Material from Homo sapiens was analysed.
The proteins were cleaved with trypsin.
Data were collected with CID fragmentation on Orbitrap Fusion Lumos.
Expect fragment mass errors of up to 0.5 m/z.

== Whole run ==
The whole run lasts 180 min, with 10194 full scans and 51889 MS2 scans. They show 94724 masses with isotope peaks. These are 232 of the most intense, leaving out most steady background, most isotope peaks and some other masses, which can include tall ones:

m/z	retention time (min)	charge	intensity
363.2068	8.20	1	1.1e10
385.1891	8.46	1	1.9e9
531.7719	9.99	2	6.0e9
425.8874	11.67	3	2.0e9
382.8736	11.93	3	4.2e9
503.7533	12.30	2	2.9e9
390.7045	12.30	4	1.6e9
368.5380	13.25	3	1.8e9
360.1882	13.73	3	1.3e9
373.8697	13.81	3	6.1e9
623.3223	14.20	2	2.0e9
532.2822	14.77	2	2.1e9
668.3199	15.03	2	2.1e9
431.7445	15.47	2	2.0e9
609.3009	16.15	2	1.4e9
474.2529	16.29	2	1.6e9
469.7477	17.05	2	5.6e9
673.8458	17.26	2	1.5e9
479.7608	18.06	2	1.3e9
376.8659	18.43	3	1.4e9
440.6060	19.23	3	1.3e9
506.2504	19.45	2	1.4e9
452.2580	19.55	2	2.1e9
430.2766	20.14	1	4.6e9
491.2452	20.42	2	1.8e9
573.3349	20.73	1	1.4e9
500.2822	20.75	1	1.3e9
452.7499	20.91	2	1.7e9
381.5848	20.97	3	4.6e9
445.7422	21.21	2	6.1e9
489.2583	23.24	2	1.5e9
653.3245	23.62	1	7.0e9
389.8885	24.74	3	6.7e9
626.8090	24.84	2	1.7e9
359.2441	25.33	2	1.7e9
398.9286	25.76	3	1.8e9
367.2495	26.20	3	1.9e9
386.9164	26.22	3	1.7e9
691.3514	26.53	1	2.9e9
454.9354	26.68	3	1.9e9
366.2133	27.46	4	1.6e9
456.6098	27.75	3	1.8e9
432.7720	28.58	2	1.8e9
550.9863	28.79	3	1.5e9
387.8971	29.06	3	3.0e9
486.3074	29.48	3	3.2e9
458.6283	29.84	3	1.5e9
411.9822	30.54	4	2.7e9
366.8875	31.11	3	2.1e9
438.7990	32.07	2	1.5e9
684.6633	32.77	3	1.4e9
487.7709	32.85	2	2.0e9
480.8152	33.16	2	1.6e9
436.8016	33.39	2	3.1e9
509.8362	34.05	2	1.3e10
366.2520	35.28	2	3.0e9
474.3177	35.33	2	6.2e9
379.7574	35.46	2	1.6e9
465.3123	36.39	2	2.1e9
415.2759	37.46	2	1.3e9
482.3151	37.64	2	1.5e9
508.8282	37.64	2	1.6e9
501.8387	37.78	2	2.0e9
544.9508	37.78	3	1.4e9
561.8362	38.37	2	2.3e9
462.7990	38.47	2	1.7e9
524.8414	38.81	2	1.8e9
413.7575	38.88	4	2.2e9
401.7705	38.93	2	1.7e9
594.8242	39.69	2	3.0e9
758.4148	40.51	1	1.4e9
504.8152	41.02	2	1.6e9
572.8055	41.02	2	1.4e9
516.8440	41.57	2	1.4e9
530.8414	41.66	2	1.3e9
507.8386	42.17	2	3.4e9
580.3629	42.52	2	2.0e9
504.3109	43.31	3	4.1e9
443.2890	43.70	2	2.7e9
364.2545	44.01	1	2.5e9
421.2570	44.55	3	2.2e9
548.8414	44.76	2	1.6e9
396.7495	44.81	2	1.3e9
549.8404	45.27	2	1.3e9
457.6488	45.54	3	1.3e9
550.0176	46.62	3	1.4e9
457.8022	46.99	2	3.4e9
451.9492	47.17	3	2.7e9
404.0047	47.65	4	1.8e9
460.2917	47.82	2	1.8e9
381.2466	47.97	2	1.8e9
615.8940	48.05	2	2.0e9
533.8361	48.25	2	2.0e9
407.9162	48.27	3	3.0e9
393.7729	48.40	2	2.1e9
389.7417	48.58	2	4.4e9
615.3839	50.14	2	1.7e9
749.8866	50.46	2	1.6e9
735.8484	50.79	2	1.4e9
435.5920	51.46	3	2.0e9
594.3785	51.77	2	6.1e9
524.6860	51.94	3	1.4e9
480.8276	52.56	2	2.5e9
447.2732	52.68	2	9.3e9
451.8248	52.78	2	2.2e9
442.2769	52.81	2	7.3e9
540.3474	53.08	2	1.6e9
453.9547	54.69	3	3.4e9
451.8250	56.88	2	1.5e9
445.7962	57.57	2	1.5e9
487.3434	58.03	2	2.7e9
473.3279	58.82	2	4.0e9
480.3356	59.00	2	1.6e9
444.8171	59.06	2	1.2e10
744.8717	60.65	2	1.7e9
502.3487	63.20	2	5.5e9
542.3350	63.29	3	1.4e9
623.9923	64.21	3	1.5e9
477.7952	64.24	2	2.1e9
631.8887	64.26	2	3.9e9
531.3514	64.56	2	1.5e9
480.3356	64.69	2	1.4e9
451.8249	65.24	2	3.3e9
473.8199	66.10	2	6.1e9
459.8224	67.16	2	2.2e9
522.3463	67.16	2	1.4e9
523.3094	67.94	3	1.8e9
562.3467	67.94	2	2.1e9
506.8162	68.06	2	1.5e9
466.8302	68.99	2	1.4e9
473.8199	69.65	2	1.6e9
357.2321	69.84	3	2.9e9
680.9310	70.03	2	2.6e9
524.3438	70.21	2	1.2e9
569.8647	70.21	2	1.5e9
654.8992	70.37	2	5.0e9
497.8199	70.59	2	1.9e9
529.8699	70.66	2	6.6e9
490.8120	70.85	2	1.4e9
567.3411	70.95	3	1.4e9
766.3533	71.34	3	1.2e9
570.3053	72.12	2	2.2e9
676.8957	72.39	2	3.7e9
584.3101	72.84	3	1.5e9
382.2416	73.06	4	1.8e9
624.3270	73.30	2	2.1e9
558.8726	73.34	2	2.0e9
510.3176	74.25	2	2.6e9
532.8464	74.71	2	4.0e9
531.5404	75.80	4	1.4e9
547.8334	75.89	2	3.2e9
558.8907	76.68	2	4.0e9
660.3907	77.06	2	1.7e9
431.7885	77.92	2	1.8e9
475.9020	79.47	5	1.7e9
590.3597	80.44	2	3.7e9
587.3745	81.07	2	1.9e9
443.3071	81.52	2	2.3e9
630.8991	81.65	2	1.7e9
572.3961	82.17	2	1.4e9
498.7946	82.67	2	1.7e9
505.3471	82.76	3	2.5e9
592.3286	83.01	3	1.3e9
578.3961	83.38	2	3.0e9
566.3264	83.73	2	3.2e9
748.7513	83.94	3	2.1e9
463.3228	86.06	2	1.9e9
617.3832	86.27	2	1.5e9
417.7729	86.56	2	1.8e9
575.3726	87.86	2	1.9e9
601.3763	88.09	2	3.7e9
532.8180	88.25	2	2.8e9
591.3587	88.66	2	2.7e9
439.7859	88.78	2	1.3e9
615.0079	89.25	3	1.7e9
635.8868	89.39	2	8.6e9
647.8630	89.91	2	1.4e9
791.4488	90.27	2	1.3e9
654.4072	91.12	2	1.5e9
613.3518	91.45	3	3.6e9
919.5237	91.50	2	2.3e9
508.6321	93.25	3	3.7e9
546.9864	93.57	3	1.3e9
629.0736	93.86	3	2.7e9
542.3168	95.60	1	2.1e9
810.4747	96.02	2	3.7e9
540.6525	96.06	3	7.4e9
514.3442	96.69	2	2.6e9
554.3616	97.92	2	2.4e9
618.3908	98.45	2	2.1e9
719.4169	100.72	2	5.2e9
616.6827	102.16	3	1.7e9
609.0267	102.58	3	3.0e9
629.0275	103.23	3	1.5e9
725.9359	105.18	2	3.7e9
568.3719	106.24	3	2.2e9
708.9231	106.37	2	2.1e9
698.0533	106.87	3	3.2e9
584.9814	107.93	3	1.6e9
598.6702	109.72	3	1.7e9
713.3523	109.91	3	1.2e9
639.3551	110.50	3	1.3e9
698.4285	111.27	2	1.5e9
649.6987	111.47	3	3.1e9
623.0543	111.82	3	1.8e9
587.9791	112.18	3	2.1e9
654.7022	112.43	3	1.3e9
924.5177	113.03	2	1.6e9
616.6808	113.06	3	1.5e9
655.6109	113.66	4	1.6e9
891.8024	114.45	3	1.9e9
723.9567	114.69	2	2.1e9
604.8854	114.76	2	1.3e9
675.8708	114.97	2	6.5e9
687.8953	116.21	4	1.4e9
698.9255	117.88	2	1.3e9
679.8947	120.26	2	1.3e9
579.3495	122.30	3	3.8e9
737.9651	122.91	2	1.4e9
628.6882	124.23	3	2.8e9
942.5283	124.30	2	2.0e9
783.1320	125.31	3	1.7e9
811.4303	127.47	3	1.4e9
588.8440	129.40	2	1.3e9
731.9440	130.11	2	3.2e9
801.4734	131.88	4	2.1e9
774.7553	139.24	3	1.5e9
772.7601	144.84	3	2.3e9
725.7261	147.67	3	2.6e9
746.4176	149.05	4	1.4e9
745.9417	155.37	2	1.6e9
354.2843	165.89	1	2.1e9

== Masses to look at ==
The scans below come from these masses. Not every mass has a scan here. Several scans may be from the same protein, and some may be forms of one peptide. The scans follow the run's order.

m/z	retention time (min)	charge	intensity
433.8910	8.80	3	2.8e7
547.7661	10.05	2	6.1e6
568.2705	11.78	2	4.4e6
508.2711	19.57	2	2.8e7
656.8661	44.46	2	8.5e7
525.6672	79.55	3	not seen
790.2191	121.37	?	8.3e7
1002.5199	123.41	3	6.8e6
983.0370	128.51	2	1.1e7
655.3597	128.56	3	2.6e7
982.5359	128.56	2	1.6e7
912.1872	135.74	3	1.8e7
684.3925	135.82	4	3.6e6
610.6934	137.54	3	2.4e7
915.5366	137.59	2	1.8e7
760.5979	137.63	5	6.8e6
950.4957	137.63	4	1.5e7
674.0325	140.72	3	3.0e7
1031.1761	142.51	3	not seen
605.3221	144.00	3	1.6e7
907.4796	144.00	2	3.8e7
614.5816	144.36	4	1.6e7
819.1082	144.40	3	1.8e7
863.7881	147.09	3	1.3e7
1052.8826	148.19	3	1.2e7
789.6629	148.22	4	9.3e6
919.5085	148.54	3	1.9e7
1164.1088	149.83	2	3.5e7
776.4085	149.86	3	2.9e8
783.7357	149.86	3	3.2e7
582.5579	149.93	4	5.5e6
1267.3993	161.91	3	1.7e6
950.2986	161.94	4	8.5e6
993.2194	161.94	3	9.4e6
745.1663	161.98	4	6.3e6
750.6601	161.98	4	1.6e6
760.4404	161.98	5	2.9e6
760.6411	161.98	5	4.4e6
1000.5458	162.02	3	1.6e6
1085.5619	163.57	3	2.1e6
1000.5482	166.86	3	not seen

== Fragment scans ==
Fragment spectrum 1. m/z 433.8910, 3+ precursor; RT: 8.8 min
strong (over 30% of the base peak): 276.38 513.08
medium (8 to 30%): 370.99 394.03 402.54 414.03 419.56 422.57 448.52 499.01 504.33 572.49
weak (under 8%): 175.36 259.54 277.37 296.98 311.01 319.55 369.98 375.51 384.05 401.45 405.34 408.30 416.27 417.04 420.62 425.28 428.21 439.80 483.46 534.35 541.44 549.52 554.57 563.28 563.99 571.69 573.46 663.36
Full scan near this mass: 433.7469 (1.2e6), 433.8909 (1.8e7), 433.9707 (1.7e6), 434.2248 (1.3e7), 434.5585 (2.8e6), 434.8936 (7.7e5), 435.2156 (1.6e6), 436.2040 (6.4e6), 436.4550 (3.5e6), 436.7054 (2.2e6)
Top hit: (+229.16)-GRGHEEETR, 95%
Marked peaks:
513.08 → b7++
276.38 → y2
448.52 → b6++
425.28 → b2-H2O
563.28 → b8++
534.35 → y4
663.36 → y5
405.34 → y3

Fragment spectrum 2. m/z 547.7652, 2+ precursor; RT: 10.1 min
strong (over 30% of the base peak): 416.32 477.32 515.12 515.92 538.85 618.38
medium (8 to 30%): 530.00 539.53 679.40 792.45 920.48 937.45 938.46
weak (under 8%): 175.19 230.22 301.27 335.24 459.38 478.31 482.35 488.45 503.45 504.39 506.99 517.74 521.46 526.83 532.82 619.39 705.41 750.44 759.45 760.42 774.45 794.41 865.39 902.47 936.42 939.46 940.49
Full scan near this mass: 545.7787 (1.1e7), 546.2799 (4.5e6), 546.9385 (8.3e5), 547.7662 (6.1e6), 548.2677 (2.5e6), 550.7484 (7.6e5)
Top hit: (+229.16)-ADSDSSQR, 99%
Marked peaks:
618.38 → b4
477.32 → y4
416.32 → b2
538.85 → prec-H2O++
679.40 → y6
920.48 → b7
792.45 → b6
705.41 → b5
794.41 → y7
478.31 → y4 13C
619.39 → b4 13C
175.19 → y1
774.45 → b6-H2O
503.45 → b3
902.47 → b7-H2O
301.27 → b1
459.38 → y4-H2O

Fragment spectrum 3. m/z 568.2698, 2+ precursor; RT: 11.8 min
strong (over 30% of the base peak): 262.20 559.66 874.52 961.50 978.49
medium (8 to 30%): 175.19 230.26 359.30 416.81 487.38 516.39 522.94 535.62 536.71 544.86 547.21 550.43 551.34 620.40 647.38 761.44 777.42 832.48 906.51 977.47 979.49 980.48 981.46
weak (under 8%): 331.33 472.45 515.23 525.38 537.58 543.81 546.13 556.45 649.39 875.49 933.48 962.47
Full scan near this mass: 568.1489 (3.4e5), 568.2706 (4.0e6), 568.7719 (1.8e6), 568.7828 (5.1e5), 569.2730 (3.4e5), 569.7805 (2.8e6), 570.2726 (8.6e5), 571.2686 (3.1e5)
Top hit: (+229.16)-EQC(+57.02)NAER, 99%
Marked peaks:
559.66 → prec-H2O++
961.50 → b6
832.48 → b5
777.42 → y6
761.44 → b4
359.30 → b1
487.38 → b2
175.19 → y1
647.38 → b3
331.33 → a1
933.48 → a6
962.47 → b6 13C
649.39 → y5

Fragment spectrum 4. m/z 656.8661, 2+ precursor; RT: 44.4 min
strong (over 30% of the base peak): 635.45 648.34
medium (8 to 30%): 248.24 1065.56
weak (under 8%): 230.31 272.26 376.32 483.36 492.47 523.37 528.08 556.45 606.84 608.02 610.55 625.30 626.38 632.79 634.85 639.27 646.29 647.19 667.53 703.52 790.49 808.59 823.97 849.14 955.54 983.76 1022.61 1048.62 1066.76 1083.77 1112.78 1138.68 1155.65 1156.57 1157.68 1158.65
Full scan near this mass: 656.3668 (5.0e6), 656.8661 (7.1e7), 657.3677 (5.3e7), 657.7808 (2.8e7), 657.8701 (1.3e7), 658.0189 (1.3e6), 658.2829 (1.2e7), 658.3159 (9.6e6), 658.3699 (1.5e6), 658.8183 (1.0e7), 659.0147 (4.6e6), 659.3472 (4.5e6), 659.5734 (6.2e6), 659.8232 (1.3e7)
Top hit: not identified

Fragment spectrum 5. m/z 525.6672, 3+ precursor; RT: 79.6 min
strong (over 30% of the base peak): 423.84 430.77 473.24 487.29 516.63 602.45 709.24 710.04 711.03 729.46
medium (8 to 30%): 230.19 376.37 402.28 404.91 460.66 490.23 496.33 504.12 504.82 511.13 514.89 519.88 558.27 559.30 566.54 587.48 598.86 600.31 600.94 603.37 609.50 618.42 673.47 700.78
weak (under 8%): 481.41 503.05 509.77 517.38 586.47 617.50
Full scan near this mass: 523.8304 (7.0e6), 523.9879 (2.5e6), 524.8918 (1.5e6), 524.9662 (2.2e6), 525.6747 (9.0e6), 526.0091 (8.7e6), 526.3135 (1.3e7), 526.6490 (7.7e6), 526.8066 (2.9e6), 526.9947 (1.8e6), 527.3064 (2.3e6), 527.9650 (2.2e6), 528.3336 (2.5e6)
Top hit: (+229.16)-K(+229.16)LC(+57.02)IPEK(+229.16), 99%
Marked peaks:
602.45 → y3
487.29 → b4++
430.77 → b3++
587.48 → b1
519.88 → prec-H2O+++
376.37 → y1
600.31 → b6++
603.37 → y3 13C

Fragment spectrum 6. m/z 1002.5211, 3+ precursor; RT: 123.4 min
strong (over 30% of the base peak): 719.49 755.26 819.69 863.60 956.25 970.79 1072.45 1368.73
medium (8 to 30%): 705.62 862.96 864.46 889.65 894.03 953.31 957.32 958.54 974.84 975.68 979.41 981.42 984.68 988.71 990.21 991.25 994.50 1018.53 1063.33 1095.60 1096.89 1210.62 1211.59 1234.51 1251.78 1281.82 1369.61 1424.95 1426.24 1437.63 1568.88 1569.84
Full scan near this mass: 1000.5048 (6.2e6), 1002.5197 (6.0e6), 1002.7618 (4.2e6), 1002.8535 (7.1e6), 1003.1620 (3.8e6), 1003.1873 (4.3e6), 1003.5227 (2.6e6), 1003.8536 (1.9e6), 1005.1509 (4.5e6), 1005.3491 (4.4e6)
Top hit: (+229.16)-K(+229.16)GPPLGGGEGEAESADTMPFVMLTR, 90%
Marked peaks:
863.60 → y7
956.25 → b16++
819.69 → b13++
970.79 → y18++
755.26 → b12++
1072.45 → b18++
719.49 → b11++
1368.73 → y12
1095.60 → y9
1281.82 → y11
862.96 → b14++
1063.33 → b18-H2O++
889.65 → b15-H2O++
1369.61 → y12 13C
994.50 → y8
1210.62 → y10
864.46 → y7 13C
1568.88 → y14
1211.59 → y10 13C
1251.78 → b9

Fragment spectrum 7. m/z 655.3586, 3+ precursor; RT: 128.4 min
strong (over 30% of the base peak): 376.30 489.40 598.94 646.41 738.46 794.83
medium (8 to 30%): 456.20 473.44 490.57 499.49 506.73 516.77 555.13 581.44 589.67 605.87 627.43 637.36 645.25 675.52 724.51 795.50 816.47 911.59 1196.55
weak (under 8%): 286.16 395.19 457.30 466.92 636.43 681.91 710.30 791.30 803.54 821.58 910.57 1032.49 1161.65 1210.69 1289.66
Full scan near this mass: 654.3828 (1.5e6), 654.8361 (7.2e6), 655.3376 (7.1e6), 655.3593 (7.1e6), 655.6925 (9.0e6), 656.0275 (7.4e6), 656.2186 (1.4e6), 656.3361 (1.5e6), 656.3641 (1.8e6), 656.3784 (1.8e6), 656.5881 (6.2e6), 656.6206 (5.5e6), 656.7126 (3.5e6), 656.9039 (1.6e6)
Top hit: (+229.16)-TNSMQQLEQWIK(+229.16), 99%
Marked peaks:
738.46 → b10++
376.30 → y1
489.40 → y2
794.83 → b11++
646.41 → b4-NH3
581.44 → b8++
516.77 → b7++
675.52 → y3
490.57 → y2 13C
645.25 → b9++ or b4-H2O
1161.65 → b8
636.43 → b9-H2O++
791.30 → b5
803.54 → y4
1289.66 → b9
466.92 → y5++
1032.49 → b7

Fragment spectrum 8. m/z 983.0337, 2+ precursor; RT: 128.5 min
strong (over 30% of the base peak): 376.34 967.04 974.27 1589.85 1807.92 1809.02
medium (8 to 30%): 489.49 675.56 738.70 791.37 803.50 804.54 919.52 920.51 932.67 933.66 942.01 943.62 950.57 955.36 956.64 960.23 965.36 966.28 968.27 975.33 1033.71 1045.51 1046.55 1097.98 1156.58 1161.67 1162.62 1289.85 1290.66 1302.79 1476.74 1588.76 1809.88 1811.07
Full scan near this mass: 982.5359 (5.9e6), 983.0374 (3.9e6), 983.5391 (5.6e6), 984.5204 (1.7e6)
Compared with scan 7, this peptide measures about 1.00 Da heavier. Recurring here: scan 7's b5, y1, y2, y3 and y4.
Top hit: (+229.16)-TNSMQQ(+0.98)LEQWIK(+229.16), 70% or (+229.16)-TN(+0.98)SMQQLEQWIK(+229.16), 5% or (+229.16)-TNSMQ(+0.98)QLEQWIK(+229.16), 5% or (+229.16)-TNSMQQLEQ(+0.98)WIK(+229.16), 5%
Marked peaks (top candidate):
974.27 → prec-H2O++
376.34 → y1
1589.85 → b11
1290.66 → b9
803.50 → y4
932.67 → y5
675.56 → y3
1033.71 → b7
489.49 → y2
1476.74 → b10
1302.79 → y8
920.51 → b6
791.37 → b5

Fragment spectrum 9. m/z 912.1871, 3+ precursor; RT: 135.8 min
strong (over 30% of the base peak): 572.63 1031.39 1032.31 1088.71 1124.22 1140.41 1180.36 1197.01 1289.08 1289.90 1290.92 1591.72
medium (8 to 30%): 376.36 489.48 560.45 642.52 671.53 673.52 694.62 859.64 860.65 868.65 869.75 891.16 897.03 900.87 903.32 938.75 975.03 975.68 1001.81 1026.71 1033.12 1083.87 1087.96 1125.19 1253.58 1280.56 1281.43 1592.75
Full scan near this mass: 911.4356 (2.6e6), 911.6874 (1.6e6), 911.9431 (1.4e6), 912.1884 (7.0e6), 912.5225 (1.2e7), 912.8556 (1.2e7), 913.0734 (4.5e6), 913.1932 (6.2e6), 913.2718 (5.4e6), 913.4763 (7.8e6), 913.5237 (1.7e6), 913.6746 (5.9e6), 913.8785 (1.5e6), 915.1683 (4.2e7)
Top hit: (+229.16)-LLSQGMTEEEEDK(+229.16)LLALK(+229.16), 99%
Marked peaks:
572.63 → y6++
1197.01 → y17++
1140.41 → y16++
1180.36 → b17++
1031.39 → b14++
1591.72 → b12
673.52 → y4
859.64 → b6
694.62 → y8++
1592.75 → b12 13C
376.36 → y1
560.45 → y3
938.75 → y12++
975.03 → b13++
489.48 → y2
671.53 → b4

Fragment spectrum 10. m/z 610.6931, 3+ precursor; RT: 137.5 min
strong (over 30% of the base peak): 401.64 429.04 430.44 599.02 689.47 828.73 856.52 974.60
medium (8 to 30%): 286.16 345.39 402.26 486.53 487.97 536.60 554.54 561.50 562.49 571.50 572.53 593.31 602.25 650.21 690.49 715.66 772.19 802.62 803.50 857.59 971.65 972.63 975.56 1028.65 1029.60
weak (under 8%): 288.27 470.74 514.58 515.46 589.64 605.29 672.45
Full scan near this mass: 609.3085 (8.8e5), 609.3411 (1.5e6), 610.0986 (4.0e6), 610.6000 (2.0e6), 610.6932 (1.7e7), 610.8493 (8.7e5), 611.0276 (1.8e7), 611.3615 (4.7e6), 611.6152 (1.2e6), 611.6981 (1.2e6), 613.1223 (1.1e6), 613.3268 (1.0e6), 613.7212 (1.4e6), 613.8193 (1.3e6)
Top hit: (+229.16)-FALQLGDPSTGLLIR, 99%
Marked peaks:
429.04 → y8++
689.47 → b4
856.52 → y8
974.60 → b7
430.44 → b6++ or b2-H2O
828.73 → b14++
857.59 → y8 13C
487.97 → b7++
571.50 → y5
772.19 → b13++
975.56 → b7 13C
690.49 → b4 13C
536.60 → b8++
345.39 → b4++
715.66 → b12++
562.49 → y11-H2O++
561.50 → b3
1028.65 → y10
486.53 → y9++
1029.60 → y10 13C
572.53 → y5 13C
971.65 → y9
802.62 → b5
288.27 → y2
514.58 → y4

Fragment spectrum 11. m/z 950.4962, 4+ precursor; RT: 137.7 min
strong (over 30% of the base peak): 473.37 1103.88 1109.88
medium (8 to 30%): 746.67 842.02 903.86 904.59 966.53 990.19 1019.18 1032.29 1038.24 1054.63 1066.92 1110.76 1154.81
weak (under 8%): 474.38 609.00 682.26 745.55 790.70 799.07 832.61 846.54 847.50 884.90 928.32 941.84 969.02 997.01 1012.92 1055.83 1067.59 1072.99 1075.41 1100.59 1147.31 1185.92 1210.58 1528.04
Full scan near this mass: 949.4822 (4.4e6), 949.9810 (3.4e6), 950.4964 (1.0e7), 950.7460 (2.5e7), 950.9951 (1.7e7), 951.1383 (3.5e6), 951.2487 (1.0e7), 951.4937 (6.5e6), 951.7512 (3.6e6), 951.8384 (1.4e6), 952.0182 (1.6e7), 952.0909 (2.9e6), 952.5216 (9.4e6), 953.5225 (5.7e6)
Top hit: (+229.16)-RIEEFLAQFQSLDETK(+229.16)EEEDASGSQPK(+229.16), 99%
Marked peaks:
1109.88 → b25+++
473.37 → y2
1019.18 → b15++ or b22+++
1066.92 → b24+++
1154.81 → y17++
1038.24 → b23+++
990.19 → b21+++
746.67 → b10++
1032.29 → b23-H2O+++ or b23-NH3+++
1054.63 → y15++
904.59 → b5
842.02 → b17+++
745.55 → y5
609.00 → b8++
997.01 → y14++
832.61 → y6
846.54 → b12++
1528.04 → b22++
474.38 → y2 13C

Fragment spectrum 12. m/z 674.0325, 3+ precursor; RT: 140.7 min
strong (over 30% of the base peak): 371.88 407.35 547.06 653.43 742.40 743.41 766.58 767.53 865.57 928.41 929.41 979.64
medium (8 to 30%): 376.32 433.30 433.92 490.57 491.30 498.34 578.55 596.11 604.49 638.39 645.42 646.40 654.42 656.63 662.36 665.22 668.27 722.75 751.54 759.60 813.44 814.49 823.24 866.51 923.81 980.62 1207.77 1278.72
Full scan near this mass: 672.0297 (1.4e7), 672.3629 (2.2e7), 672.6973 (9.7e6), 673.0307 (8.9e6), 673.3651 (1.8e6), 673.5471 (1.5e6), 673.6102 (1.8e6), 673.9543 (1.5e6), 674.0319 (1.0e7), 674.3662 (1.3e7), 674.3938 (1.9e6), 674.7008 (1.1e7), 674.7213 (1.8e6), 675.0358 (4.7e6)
Top hit: (+229.16)-FLYIVNLDAPFEGHR, 99%
Marked peaks:
742.40 → y6
766.58 → b4
928.41 → y8
865.57 → b5
743.41 → y6 13C
767.53 → b4 13C
653.43 → b3
407.35 → y7++
371.88 → y6++
979.64 → b6
547.06 → b7++
929.41 → y8 13C
578.55 → y10++
813.44 → y7
866.51 → b5 13C
433.30 → b5++
980.62 → b6 13C
923.81 → b14++
668.27 → prec-H2O+++
814.49 → y7 13C
1207.77 → b8
604.49 → b8++
498.34 → y4
1278.72 → b9
645.42 → y5
654.42 → b3 13C

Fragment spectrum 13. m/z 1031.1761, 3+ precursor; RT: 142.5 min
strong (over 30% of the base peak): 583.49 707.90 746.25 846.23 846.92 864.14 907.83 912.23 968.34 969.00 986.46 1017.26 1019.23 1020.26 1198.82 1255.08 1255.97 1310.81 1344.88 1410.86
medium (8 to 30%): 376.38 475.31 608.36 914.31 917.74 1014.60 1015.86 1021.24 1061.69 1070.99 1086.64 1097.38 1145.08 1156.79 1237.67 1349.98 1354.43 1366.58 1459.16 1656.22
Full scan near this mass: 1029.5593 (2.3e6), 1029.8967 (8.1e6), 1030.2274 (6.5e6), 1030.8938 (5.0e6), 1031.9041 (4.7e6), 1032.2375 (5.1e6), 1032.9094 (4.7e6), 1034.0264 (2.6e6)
Top hit: (+229.16)-VGLFAEMTHFQ(+0.98)AEEDGGSGMALPTLPR, 75% or other, 25%
Marked peaks:
1255.08 → b22++
1198.82 → b21++
968.34 → b15++
1410.86 → b25++
583.49 → y5
1344.88 → b10-H2O or y25-H2O++
846.92 → b13++
1354.43 → b24++
1097.38 → b19++
1156.79 → y12
608.36 → b9++
1061.69 → b8-NH3
1459.16 → b26++

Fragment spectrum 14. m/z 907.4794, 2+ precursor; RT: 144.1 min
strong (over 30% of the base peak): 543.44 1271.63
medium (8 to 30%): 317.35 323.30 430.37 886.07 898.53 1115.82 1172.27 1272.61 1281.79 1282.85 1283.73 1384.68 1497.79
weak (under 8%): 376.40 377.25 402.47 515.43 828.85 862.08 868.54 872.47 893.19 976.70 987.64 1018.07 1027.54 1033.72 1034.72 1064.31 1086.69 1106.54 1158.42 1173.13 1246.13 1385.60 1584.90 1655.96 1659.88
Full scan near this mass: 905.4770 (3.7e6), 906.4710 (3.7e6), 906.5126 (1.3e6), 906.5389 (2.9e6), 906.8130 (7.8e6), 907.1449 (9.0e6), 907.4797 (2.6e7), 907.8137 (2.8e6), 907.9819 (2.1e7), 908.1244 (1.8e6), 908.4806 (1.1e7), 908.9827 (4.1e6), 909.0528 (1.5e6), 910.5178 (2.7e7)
Top hit: (+229.16)-SILPFEAVVC(+57.02)MYR, 99%
Marked peaks:
1271.63 → y10
543.44 → b3
430.37 → b2
1384.68 → y11
1272.61 → y10 13C
317.35 → b1
1497.79 → y12
1027.54 → y8
1385.60 → y11 13C
402.47 → a2
515.43 → a3
1086.69 → b8
987.64 → b7

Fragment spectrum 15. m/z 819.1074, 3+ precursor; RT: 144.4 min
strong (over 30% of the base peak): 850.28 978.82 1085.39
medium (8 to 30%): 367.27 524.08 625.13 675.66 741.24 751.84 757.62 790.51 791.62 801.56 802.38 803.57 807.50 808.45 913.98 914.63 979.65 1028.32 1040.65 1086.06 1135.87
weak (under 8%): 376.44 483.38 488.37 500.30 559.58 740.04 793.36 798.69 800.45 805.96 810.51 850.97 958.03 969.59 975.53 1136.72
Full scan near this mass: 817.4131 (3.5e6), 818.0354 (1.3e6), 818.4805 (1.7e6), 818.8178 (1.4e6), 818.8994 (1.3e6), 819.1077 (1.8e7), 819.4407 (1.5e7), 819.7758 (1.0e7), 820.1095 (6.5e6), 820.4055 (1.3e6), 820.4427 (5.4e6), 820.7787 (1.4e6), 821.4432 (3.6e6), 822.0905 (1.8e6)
Top hit: NATNVEQAFMTMAAEIK(+229.16)K(+229.16), 99%
Marked peaks:
978.82 → y13++
1085.39 → y15++
850.28 → y11++
741.24 → y9++ or b14++
1028.32 → y14++
1135.87 → y16++
757.62 → y16+++ or b7
913.98 → y12++
675.66 → y8++
625.13 → y7++
1040.65 → b17++
524.08 → y5++
367.27 → y2++
559.58 → y6++
810.51 → b8-H2O
500.30 → b5
969.59 → y13-H2O++
800.45 → a8
376.44 → y1

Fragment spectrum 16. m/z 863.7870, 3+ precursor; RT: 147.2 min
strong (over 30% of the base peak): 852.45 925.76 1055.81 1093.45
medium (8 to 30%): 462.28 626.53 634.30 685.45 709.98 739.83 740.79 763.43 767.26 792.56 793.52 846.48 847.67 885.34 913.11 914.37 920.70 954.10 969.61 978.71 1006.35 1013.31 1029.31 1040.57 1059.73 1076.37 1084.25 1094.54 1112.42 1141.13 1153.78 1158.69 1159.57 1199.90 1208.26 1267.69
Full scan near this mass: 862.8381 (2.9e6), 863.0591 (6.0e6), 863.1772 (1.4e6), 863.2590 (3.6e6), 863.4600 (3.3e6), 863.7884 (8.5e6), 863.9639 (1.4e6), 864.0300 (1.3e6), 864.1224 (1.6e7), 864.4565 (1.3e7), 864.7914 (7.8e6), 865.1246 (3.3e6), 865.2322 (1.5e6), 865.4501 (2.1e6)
Top hit: (+229.16)-ALLVLWDINTQSNEETAGMVR, 99%
Marked peaks:
1055.81 → b17-H2O++
1093.45 → y10 or b18++
925.76 → b6 or y16++
462.28 → y4
1029.31 → b16++
1158.69 → b19++
1208.26 → b20++
1040.57 → b7
914.37 → b14++
1153.78 → b8
626.53 → b4
634.30 → y6
1084.25 → b18-H2O++
969.61 → b15-H2O++
978.71 → b15++
1267.69 → b9
763.43 → y7
792.56 → b12++
1006.35 → y9

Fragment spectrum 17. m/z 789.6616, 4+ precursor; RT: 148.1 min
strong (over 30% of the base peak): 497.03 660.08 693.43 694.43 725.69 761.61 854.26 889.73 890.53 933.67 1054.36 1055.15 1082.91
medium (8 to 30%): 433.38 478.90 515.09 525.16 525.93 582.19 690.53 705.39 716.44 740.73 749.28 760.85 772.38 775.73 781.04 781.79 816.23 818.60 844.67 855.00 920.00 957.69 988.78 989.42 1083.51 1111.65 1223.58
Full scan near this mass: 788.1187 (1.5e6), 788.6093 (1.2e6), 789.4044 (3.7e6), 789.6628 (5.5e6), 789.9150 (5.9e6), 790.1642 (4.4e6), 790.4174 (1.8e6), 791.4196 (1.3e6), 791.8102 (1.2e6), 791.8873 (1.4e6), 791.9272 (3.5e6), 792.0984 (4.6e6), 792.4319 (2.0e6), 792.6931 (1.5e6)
Top hit: (+229.16)-VTNGELLAQYMADAASELGPTTPYGK(+229.16), 90%
Marked peaks:
693.43 → y4
889.73 → b15++
660.08 → b10++
854.26 → y15++ or b14++
1054.36 → b18++
694.43 → y4 13C
725.69 → y12++ or b11++
1082.91 → b19++
497.03 → y7++
988.78 → b17-H2O++
818.60 → y14++ or b13++
433.38 → y2

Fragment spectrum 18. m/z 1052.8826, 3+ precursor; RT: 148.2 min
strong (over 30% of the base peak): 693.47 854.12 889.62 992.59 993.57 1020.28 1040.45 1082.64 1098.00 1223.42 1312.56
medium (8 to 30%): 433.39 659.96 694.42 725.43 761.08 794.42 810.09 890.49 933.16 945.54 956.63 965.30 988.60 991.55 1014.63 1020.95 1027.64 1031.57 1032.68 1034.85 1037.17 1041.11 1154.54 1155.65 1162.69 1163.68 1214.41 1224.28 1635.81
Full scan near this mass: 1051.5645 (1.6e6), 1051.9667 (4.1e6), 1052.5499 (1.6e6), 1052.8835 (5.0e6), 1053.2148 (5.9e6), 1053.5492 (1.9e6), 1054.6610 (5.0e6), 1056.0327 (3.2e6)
Top hit: (+229.16)-VTNGELLAQYMADAASELGPTTPYGK(+229.16) at M+1, 90%
Marked peaks:
992.59 → y7
693.47 → y4
889.62 → b15++
854.12 → y15++ or b14++
993.57 → y7 13C
1082.64 → b19++
1223.42 → b22-H2O++
1162.69 → y9
933.16 → b16++
725.43 → y12++ or b11++
1155.65 → b9
1031.57 → y8-H2O
659.96 → b10++
988.60 → b17-H2O++
1032.68 → y8-H2O 13C
1027.64 → b8
1635.81 → b13 or y14
761.08 → y13++
794.42 → y5
1163.68 → y9 13C
433.39 → y2
694.42 → y4 13C
956.63 → b7

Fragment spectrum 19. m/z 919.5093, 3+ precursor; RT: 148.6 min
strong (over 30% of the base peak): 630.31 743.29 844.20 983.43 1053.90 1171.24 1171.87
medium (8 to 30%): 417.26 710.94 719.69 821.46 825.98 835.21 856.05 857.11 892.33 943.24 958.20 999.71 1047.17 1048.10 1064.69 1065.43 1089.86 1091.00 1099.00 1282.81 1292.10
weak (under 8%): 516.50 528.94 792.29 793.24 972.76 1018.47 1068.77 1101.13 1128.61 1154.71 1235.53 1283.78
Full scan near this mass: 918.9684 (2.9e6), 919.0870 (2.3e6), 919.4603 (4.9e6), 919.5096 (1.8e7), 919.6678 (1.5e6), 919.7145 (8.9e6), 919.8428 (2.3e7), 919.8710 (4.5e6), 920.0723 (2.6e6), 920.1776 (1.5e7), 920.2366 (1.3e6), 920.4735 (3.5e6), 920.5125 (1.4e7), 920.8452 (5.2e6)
Top hit: (+229.16)-SDQLGLPQTLQQEFSLINVQIR, 60% or other, 40%
Marked peaks:
1171.24 → b19++
1292.10 → b21++
1099.00 → y19++
1282.81 → b10
1089.86 → y9
1064.69 → b17++
1283.78 → b10 13C
1068.77 → b8
1235.53 → b20++

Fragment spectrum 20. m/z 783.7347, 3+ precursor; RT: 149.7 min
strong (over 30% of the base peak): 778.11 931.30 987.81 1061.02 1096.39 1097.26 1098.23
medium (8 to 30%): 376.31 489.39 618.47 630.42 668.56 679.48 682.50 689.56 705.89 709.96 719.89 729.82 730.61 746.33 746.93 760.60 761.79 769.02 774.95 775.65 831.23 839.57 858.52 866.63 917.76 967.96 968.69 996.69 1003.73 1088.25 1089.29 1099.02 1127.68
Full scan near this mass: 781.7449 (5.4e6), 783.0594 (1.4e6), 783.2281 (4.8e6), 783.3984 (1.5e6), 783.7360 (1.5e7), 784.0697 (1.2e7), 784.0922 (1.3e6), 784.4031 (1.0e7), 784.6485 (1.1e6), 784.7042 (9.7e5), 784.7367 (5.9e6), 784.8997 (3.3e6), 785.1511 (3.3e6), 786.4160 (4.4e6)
Top hit: not identified

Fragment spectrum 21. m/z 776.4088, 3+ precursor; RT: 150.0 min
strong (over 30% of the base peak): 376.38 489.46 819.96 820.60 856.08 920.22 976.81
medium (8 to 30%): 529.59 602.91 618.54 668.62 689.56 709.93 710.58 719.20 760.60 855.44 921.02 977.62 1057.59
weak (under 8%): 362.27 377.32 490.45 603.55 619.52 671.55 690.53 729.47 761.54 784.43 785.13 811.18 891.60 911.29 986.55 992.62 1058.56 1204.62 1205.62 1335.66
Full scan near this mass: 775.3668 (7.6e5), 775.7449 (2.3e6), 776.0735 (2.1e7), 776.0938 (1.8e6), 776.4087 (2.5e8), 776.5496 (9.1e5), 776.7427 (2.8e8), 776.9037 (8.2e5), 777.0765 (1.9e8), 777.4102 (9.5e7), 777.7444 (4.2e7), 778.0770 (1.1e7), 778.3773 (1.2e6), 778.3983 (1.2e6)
Top hit: (+229.16)-NATNVEQAFMTMAAEIK(+229.16), 99%
Marked peaks:
976.81 → b16++
920.22 → b15++
376.38 → y1
819.96 → b13++
489.46 → y2
855.44 → b14++
618.54 → y3
719.20 → b11++
689.56 → y4
709.93 → b11-H2O++
529.59 → b8++
602.91 → b9++
760.60 → y5
1057.59 → b8
668.62 → b10++
490.45 → y2 13C
377.32 → y1 13C
690.53 → y4 13C
619.52 → y3 13C
761.54 → y5 13C
1204.62 → b9
784.43 → b12++
1335.66 → b10
891.60 → y6
1058.56 → b8 13C
729.47 → b5
1205.62 → b9 13C
811.18 → b13-H2O++
986.55 → b7

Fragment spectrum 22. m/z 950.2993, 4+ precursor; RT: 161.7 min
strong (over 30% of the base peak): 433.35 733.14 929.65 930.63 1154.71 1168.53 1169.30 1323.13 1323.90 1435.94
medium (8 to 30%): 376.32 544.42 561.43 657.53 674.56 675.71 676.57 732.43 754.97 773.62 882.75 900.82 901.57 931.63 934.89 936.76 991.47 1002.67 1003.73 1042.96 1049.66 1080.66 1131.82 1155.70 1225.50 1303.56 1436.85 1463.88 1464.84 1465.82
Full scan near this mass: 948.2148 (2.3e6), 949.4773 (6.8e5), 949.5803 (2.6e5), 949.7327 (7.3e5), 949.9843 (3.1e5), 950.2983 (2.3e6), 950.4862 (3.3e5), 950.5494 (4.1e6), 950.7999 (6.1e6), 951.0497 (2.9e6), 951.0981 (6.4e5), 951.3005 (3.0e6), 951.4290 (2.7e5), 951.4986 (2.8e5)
Top hit: (+229.16)-GSGLLGSQPQPVIPASVIPEELISQAQVVLQGK(+229.16), 90%
Marked peaks:
929.65 → b8
1168.53 → y20++
1323.13 → y23++
930.63 → b8 13C
433.35 → y2
1154.71 → b10
1155.70 → b10 13C
1463.88 → b13 or b27++
934.89 → y15++
773.62 → y5
561.43 → y3
674.56 → y4
901.57 → a8
900.82 → b17-H2O++
657.53 → b5
544.42 → b4
376.32 → y1
991.47 → y16++

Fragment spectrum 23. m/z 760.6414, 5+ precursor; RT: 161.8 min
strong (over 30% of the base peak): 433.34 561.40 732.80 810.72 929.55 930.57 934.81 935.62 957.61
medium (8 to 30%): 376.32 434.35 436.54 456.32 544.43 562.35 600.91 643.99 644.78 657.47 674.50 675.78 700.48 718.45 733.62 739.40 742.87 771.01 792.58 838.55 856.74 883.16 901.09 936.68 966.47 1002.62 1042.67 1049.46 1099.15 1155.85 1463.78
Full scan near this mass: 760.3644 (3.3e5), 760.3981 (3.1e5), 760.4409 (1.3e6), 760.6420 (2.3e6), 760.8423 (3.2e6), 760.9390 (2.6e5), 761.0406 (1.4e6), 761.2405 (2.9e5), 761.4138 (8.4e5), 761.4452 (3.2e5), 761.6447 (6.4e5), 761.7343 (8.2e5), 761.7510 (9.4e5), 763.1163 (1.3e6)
Top hit: (+229.16)-GSGLLGSQPQPVIPASVIPEELISQAQVVLQGK(+229.16) at M+1, 90%
Marked peaks:
929.55 → b8
934.81 → y15++
433.34 → y2
561.40 → y3
930.57 → b8 13C
966.47 → b18++
700.48 → y11++
643.99 → y10++
544.43 → b4
674.50 → y4
562.35 → y3 13C
657.47 → b5
376.32 → y1
434.35 → y2 13C
1463.78 → b13 or b27++

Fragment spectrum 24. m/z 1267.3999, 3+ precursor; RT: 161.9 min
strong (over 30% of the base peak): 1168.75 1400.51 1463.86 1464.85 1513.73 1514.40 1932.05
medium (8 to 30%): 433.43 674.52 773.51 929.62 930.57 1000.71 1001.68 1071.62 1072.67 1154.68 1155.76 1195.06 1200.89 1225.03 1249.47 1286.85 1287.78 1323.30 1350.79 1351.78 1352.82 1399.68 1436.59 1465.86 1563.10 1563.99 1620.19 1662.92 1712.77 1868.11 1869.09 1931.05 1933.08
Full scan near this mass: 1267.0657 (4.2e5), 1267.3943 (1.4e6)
Top hit: (+229.16)-GSGLLGSQPQPVIPASVIPEELISQAQ(+0.98)VVLQGK(+229.16) at M+1, 35% or (+229.16)-GSGLLGSQPQPVIPASVIPEELISQAQVVLQGK(+229.16) at M+2, 25% or (+229.16)-GSGLLGSQPQPVIPASVIPEELISQ(+0.98)AQVVLQGK(+229.16) at M+1, 10% or (+229.16)-GSGLLGSQ(+0.98)PQPVIPASVIPEELISQAQVVLQGK(+229.16) at M+1, 10% or other, 20%
Marked peaks (top candidate):
1463.86 → b13
1168.75 → y20++
1464.85 → b13 13C
1513.73 → b28++ or y12
1712.77 → b32++
1287.78 → y10
929.62 → b8
1154.68 → b10
773.51 → y5
1563.10 → y28-H2O++ or b29++
1155.76 → b10 13C
1931.05 → b18
674.52 → y4
1350.79 → b12
1200.89 → y9
1072.67 → y8
1620.19 → b30++
930.57 → b8 13C
433.43 → y2
1225.03 → y21++
1323.30 → y23++
1351.78 → b12 13C
1399.68 → b26++

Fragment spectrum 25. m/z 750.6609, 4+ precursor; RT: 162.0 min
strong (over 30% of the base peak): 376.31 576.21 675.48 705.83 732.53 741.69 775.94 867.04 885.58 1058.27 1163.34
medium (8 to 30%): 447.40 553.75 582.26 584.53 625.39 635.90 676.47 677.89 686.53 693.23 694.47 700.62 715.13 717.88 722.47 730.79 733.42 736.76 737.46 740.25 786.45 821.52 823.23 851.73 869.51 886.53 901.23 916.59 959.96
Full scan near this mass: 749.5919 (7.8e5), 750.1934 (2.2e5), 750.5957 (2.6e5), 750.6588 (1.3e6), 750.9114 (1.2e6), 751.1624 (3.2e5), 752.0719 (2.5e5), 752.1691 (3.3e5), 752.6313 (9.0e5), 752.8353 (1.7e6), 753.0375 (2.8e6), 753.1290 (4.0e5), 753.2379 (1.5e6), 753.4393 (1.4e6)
Top hit: (+229.16)-AQFVPLPVSVSVEFAVAATDC(+57.02)IAK(+229.16) plus a sodium ion in place of a proton (+21.982 Da), site not determined, 40% or other, 60%
Marked peaks:
1058.27 → y18++
1163.34 → y20++
675.48 → b4
867.04 → y14++
885.58 → b6
376.31 → y1
447.40 → y2
959.96 → y16++
901.23 → b15++
886.53 → b6 13C
916.59 → y15++
635.90 → y10++
676.47 → b4 13C

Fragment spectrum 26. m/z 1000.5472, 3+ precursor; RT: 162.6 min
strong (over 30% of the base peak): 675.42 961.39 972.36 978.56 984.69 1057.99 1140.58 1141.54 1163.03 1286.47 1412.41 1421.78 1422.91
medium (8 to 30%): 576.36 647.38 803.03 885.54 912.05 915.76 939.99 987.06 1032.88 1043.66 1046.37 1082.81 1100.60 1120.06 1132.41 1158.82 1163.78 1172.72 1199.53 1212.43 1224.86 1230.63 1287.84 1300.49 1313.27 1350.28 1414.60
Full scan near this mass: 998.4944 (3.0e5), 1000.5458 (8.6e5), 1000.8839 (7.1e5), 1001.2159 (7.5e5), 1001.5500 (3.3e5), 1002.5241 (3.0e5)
Top hit: unassigned

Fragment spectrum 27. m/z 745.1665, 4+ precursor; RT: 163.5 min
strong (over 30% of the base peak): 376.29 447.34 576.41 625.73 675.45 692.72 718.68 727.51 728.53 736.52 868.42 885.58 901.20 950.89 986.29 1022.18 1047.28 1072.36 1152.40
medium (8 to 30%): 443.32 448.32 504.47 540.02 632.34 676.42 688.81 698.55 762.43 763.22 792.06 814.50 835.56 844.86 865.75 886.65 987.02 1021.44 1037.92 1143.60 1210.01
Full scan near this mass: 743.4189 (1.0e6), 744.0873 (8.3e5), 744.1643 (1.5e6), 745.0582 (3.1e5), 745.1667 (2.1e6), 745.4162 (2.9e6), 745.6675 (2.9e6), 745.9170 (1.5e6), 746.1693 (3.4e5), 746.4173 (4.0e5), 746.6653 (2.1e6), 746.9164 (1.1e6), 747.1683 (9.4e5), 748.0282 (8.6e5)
Top hit: (+229.16)-AQFVPLPVSVSVEFAVAATDC(+57.02)IAK(+229.16), 90%
Marked peaks:
447.34 → y2
986.29 → b17++
950.89 → b16++
376.29 → y1
675.45 → b4
727.51 → b12++
1047.28 → y18++
1152.40 → y20++
885.58 → b6
901.20 → b15++
718.68 → b12-H2O++
1072.36 → b19++
576.41 → b3
698.55 → y11++
835.56 → y5
865.75 → b14++
504.47 → y7++
540.02 → y8++
676.42 → b4 13C
443.32 → b6++
886.65 → b6 13C
448.32 → y2 13C
1210.01 → b21++
792.06 → b13++
1021.44 → b18++

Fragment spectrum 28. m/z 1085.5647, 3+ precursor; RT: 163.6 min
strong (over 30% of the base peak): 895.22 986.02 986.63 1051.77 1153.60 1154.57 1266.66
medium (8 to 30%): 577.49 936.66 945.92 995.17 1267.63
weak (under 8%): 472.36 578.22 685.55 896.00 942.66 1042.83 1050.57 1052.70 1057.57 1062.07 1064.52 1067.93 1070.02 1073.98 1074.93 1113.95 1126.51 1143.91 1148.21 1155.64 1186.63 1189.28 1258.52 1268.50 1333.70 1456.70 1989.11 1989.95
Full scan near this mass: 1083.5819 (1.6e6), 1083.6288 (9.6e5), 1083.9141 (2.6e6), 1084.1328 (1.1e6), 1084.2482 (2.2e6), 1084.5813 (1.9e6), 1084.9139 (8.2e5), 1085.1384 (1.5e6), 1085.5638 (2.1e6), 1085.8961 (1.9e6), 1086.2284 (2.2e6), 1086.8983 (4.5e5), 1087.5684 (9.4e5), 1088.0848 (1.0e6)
Top hit: (+229.16)-NDLLSGIDEFLDQVTVLPPGEWDPSIR, 90%
Marked peaks:
986.02 → b16-H2O++
1153.60 → y10
1051.77 → b17++
1154.57 → y10 13C
1266.66 → y11
895.22 → b14++
1267.63 → y11 13C
936.66 → b15-H2O++
577.49 → y10++
995.17 → b16++
945.92 → b15++
685.55 → b4
1042.83 → b17-H2O++
1186.63 → b9
472.36 → y4
1333.70 → b10
1989.95 → b16 13C
942.66 → b7
1989.11 → b16
1148.21 → y20-H2O++
1057.57 → b8

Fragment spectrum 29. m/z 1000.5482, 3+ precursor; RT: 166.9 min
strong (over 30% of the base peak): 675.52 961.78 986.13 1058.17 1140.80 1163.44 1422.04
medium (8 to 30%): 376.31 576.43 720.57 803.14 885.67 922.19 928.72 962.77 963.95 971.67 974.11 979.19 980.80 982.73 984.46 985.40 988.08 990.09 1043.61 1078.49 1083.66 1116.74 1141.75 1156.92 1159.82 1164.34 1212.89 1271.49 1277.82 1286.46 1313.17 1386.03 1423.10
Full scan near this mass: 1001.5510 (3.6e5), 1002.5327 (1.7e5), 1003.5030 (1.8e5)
Top hit: (+229.16)-AQFVPLPVSVSVEFAVAATDC(+57.02)IAK(+229.16) with a sodium ion in place of a proton (+21.982 Da) (unlocalised), 40% or other, 60%
Marked peaks:
1163.44 → y20++
961.78 → b16++
1140.80 → b20++
675.52 → b4
1058.17 → y18++
1313.17 → b23++
576.43 → b3
885.67 → b6
1212.89 → y21++
720.57 → y4
1286.46 → y22++
803.14 → b13++
988.08 → b17-H2O++
376.31 → y1
982.73 → b7
1159.82 → y9-H2O

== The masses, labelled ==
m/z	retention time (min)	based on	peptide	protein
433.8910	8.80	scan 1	(+229.16)-GRGHEEETR	PLEKHA5
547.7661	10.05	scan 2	(+229.16)-ADSDSSQR	ARHGEF2
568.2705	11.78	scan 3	(+229.16)-EQC(+57.02)NAER	PIK3R4
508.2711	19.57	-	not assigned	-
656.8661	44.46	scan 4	not assigned	-
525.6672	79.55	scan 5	(+229.16)-K(+229.16)LC(+57.02)IPEK(+229.16)	UBR5
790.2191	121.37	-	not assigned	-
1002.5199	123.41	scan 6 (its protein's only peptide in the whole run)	(+229.16)-K(+229.16)GPPLGGGEGEAESADTMPFVMLTR	UPF2 (rests on one peptide)
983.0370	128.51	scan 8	(+229.16)-TNSMQQ(+0.98)LEQWIK(+229.16) (uncertain)	PLEKHA5
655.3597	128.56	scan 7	(+229.16)-TNSMQQLEQWIK(+229.16)	PLEKHA5
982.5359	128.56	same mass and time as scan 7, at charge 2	(+229.16)-TNSMQQLEQWIK(+229.16)	PLEKHA5
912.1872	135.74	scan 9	(+229.16)-LLSQGMTEEEEDK(+229.16)LLALK(+229.16)	PIK3R4
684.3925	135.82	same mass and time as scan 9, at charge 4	(+229.16)-LLSQGMTEEEEDK(+229.16)LLALK(+229.16)	PIK3R4
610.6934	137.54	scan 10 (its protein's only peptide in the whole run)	(+229.16)-FALQLGDPSTGLLIR	TRPT1 (rests on one peptide)
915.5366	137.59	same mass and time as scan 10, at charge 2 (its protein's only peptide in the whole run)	(+229.16)-FALQLGDPSTGLLIR	TRPT1 (rests on one peptide)
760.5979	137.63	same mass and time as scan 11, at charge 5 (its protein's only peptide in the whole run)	(+229.16)-RIEEFLAQFQSLDETK(+229.16)EEEDASGSQPK(+229.16)	ORC3 (rests on one peptide)
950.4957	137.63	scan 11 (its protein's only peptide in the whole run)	(+229.16)-RIEEFLAQFQSLDETK(+229.16)EEEDASGSQPK(+229.16)	ORC3 (rests on one peptide)
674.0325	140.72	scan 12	(+229.16)-FLYIVNLDAPFEGHR	WDR59
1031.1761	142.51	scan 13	(+229.16)-VGLFAEMTHFQ(+0.98)AEEDGGSGMALPTLPR (uncertain)	ARHGEF2, if the peptide is right
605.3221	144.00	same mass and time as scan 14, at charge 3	(+229.16)-SILPFEAVVC(+57.02)MYR	RDH10
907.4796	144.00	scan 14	(+229.16)-SILPFEAVVC(+57.02)MYR	RDH10
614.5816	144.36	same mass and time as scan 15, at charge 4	NATNVEQAFMTMAAEIK(+229.16)K(+229.16)	RAB1B (or a close relative)
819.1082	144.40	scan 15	NATNVEQAFMTMAAEIK(+229.16)K(+229.16)	RAB1B (or a close relative)
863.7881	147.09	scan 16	(+229.16)-ALLVLWDINTQSNEETAGMVR	RDH10
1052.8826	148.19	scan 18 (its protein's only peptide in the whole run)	(+229.16)-VTNGELLAQYMADAASELGPTTPYGK(+229.16) at M+1	SH3GLB2 (rests on one peptide)
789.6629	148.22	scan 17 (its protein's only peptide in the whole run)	(+229.16)-VTNGELLAQYMADAASELGPTTPYGK(+229.16)	SH3GLB2 (rests on one peptide)
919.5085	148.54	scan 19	(+229.16)-SDQLGLPQTLQQEFSLINVQIR (uncertain)	WDR59, if the peptide is right
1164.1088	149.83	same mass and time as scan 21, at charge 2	(+229.16)-NATNVEQAFMTMAAEIK(+229.16)	RAB1B (or a close relative)
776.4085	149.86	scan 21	(+229.16)-NATNVEQAFMTMAAEIK(+229.16)	RAB1B (or a close relative)
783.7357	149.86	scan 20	not assigned	-
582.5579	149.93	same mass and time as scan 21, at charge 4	(+229.16)-NATNVEQAFMTMAAEIK(+229.16)	RAB1B (or a close relative)
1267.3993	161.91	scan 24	(+229.16)-GSGLLGSQPQPVIPASVIPEELISQAQ(+0.98)VVLQGK(+229.16) at M+1 (only a guess)	UBR5, if the peptide is right
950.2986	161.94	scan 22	(+229.16)-GSGLLGSQPQPVIPASVIPEELISQAQVVLQGK(+229.16)	UBR5
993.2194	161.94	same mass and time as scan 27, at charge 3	(+229.16)-AQFVPLPVSVSVEFAVAATDC(+57.02)IAK(+229.16)	AHSG of Bos taurus, a contaminant
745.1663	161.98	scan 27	(+229.16)-AQFVPLPVSVSVEFAVAATDC(+57.02)IAK(+229.16)	AHSG of Bos taurus, a contaminant
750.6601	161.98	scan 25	(+229.16)-AQFVPLPVSVSVEFAVAATDC(+57.02)IAK(+229.16) with a sodium ion in place of a proton (+21.982 Da); the site is not settled (only a guess)	AHSG of Bos taurus, a contaminant, if the peptide is right
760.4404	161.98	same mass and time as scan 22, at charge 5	(+229.16)-GSGLLGSQPQPVIPASVIPEELISQAQVVLQGK(+229.16)	UBR5
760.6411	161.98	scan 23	(+229.16)-GSGLLGSQPQPVIPASVIPEELISQAQVVLQGK(+229.16) at M+1	UBR5
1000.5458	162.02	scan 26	not assigned	-
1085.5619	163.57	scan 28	(+229.16)-NDLLSGIDEFLDQVTVLPPGEWDPSIR	SLC4A7
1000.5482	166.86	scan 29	(+229.16)-AQFVPLPVSVSVEFAVAATDC(+57.02)IAK(+229.16) with a sodium ion in place of a proton (+21.982 Da) (unlocalised) (only a guess)	AHSG of Bos taurus, a contaminant, if the peptide is right

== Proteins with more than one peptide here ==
- Scans 1, 7 and 8: 2 peptides of Pleckstrin homology domain-containing family A member 5 (PLEKHA5, Q9HAU0). These scans cover residues 408-419 and 423-431 of its 1116 residues.
- Scans 3 and 9: 2 peptides of Phosphoinositide 3-kinase regulatory subunit 4 (PIK3R4, Q99570). These scans cover residues 774-791 and 953-959 of its 1358 residues.
- Scans 5, 22 and 23: 2 peptides of E3 ubiquitin-protein ligase UBR5 (UBR5, O95071). These scans cover residues 168-200 and 737-743 of its 2799 residues. Scan 24 may belong here too.
- Scans 14 and 16: 2 peptides of Retinol dehydrogenase 10 (RDH10, Q8IZV5). These scans cover residues 61-81 and 301-313 of its 341 residues.
- Scans 15 and 21: 2 peptides of Ras-related protein Rab-1B (RAB1B, Q9H0U4). These scans cover residues 154-171 of its 201 residues. Each could also come from a close relative.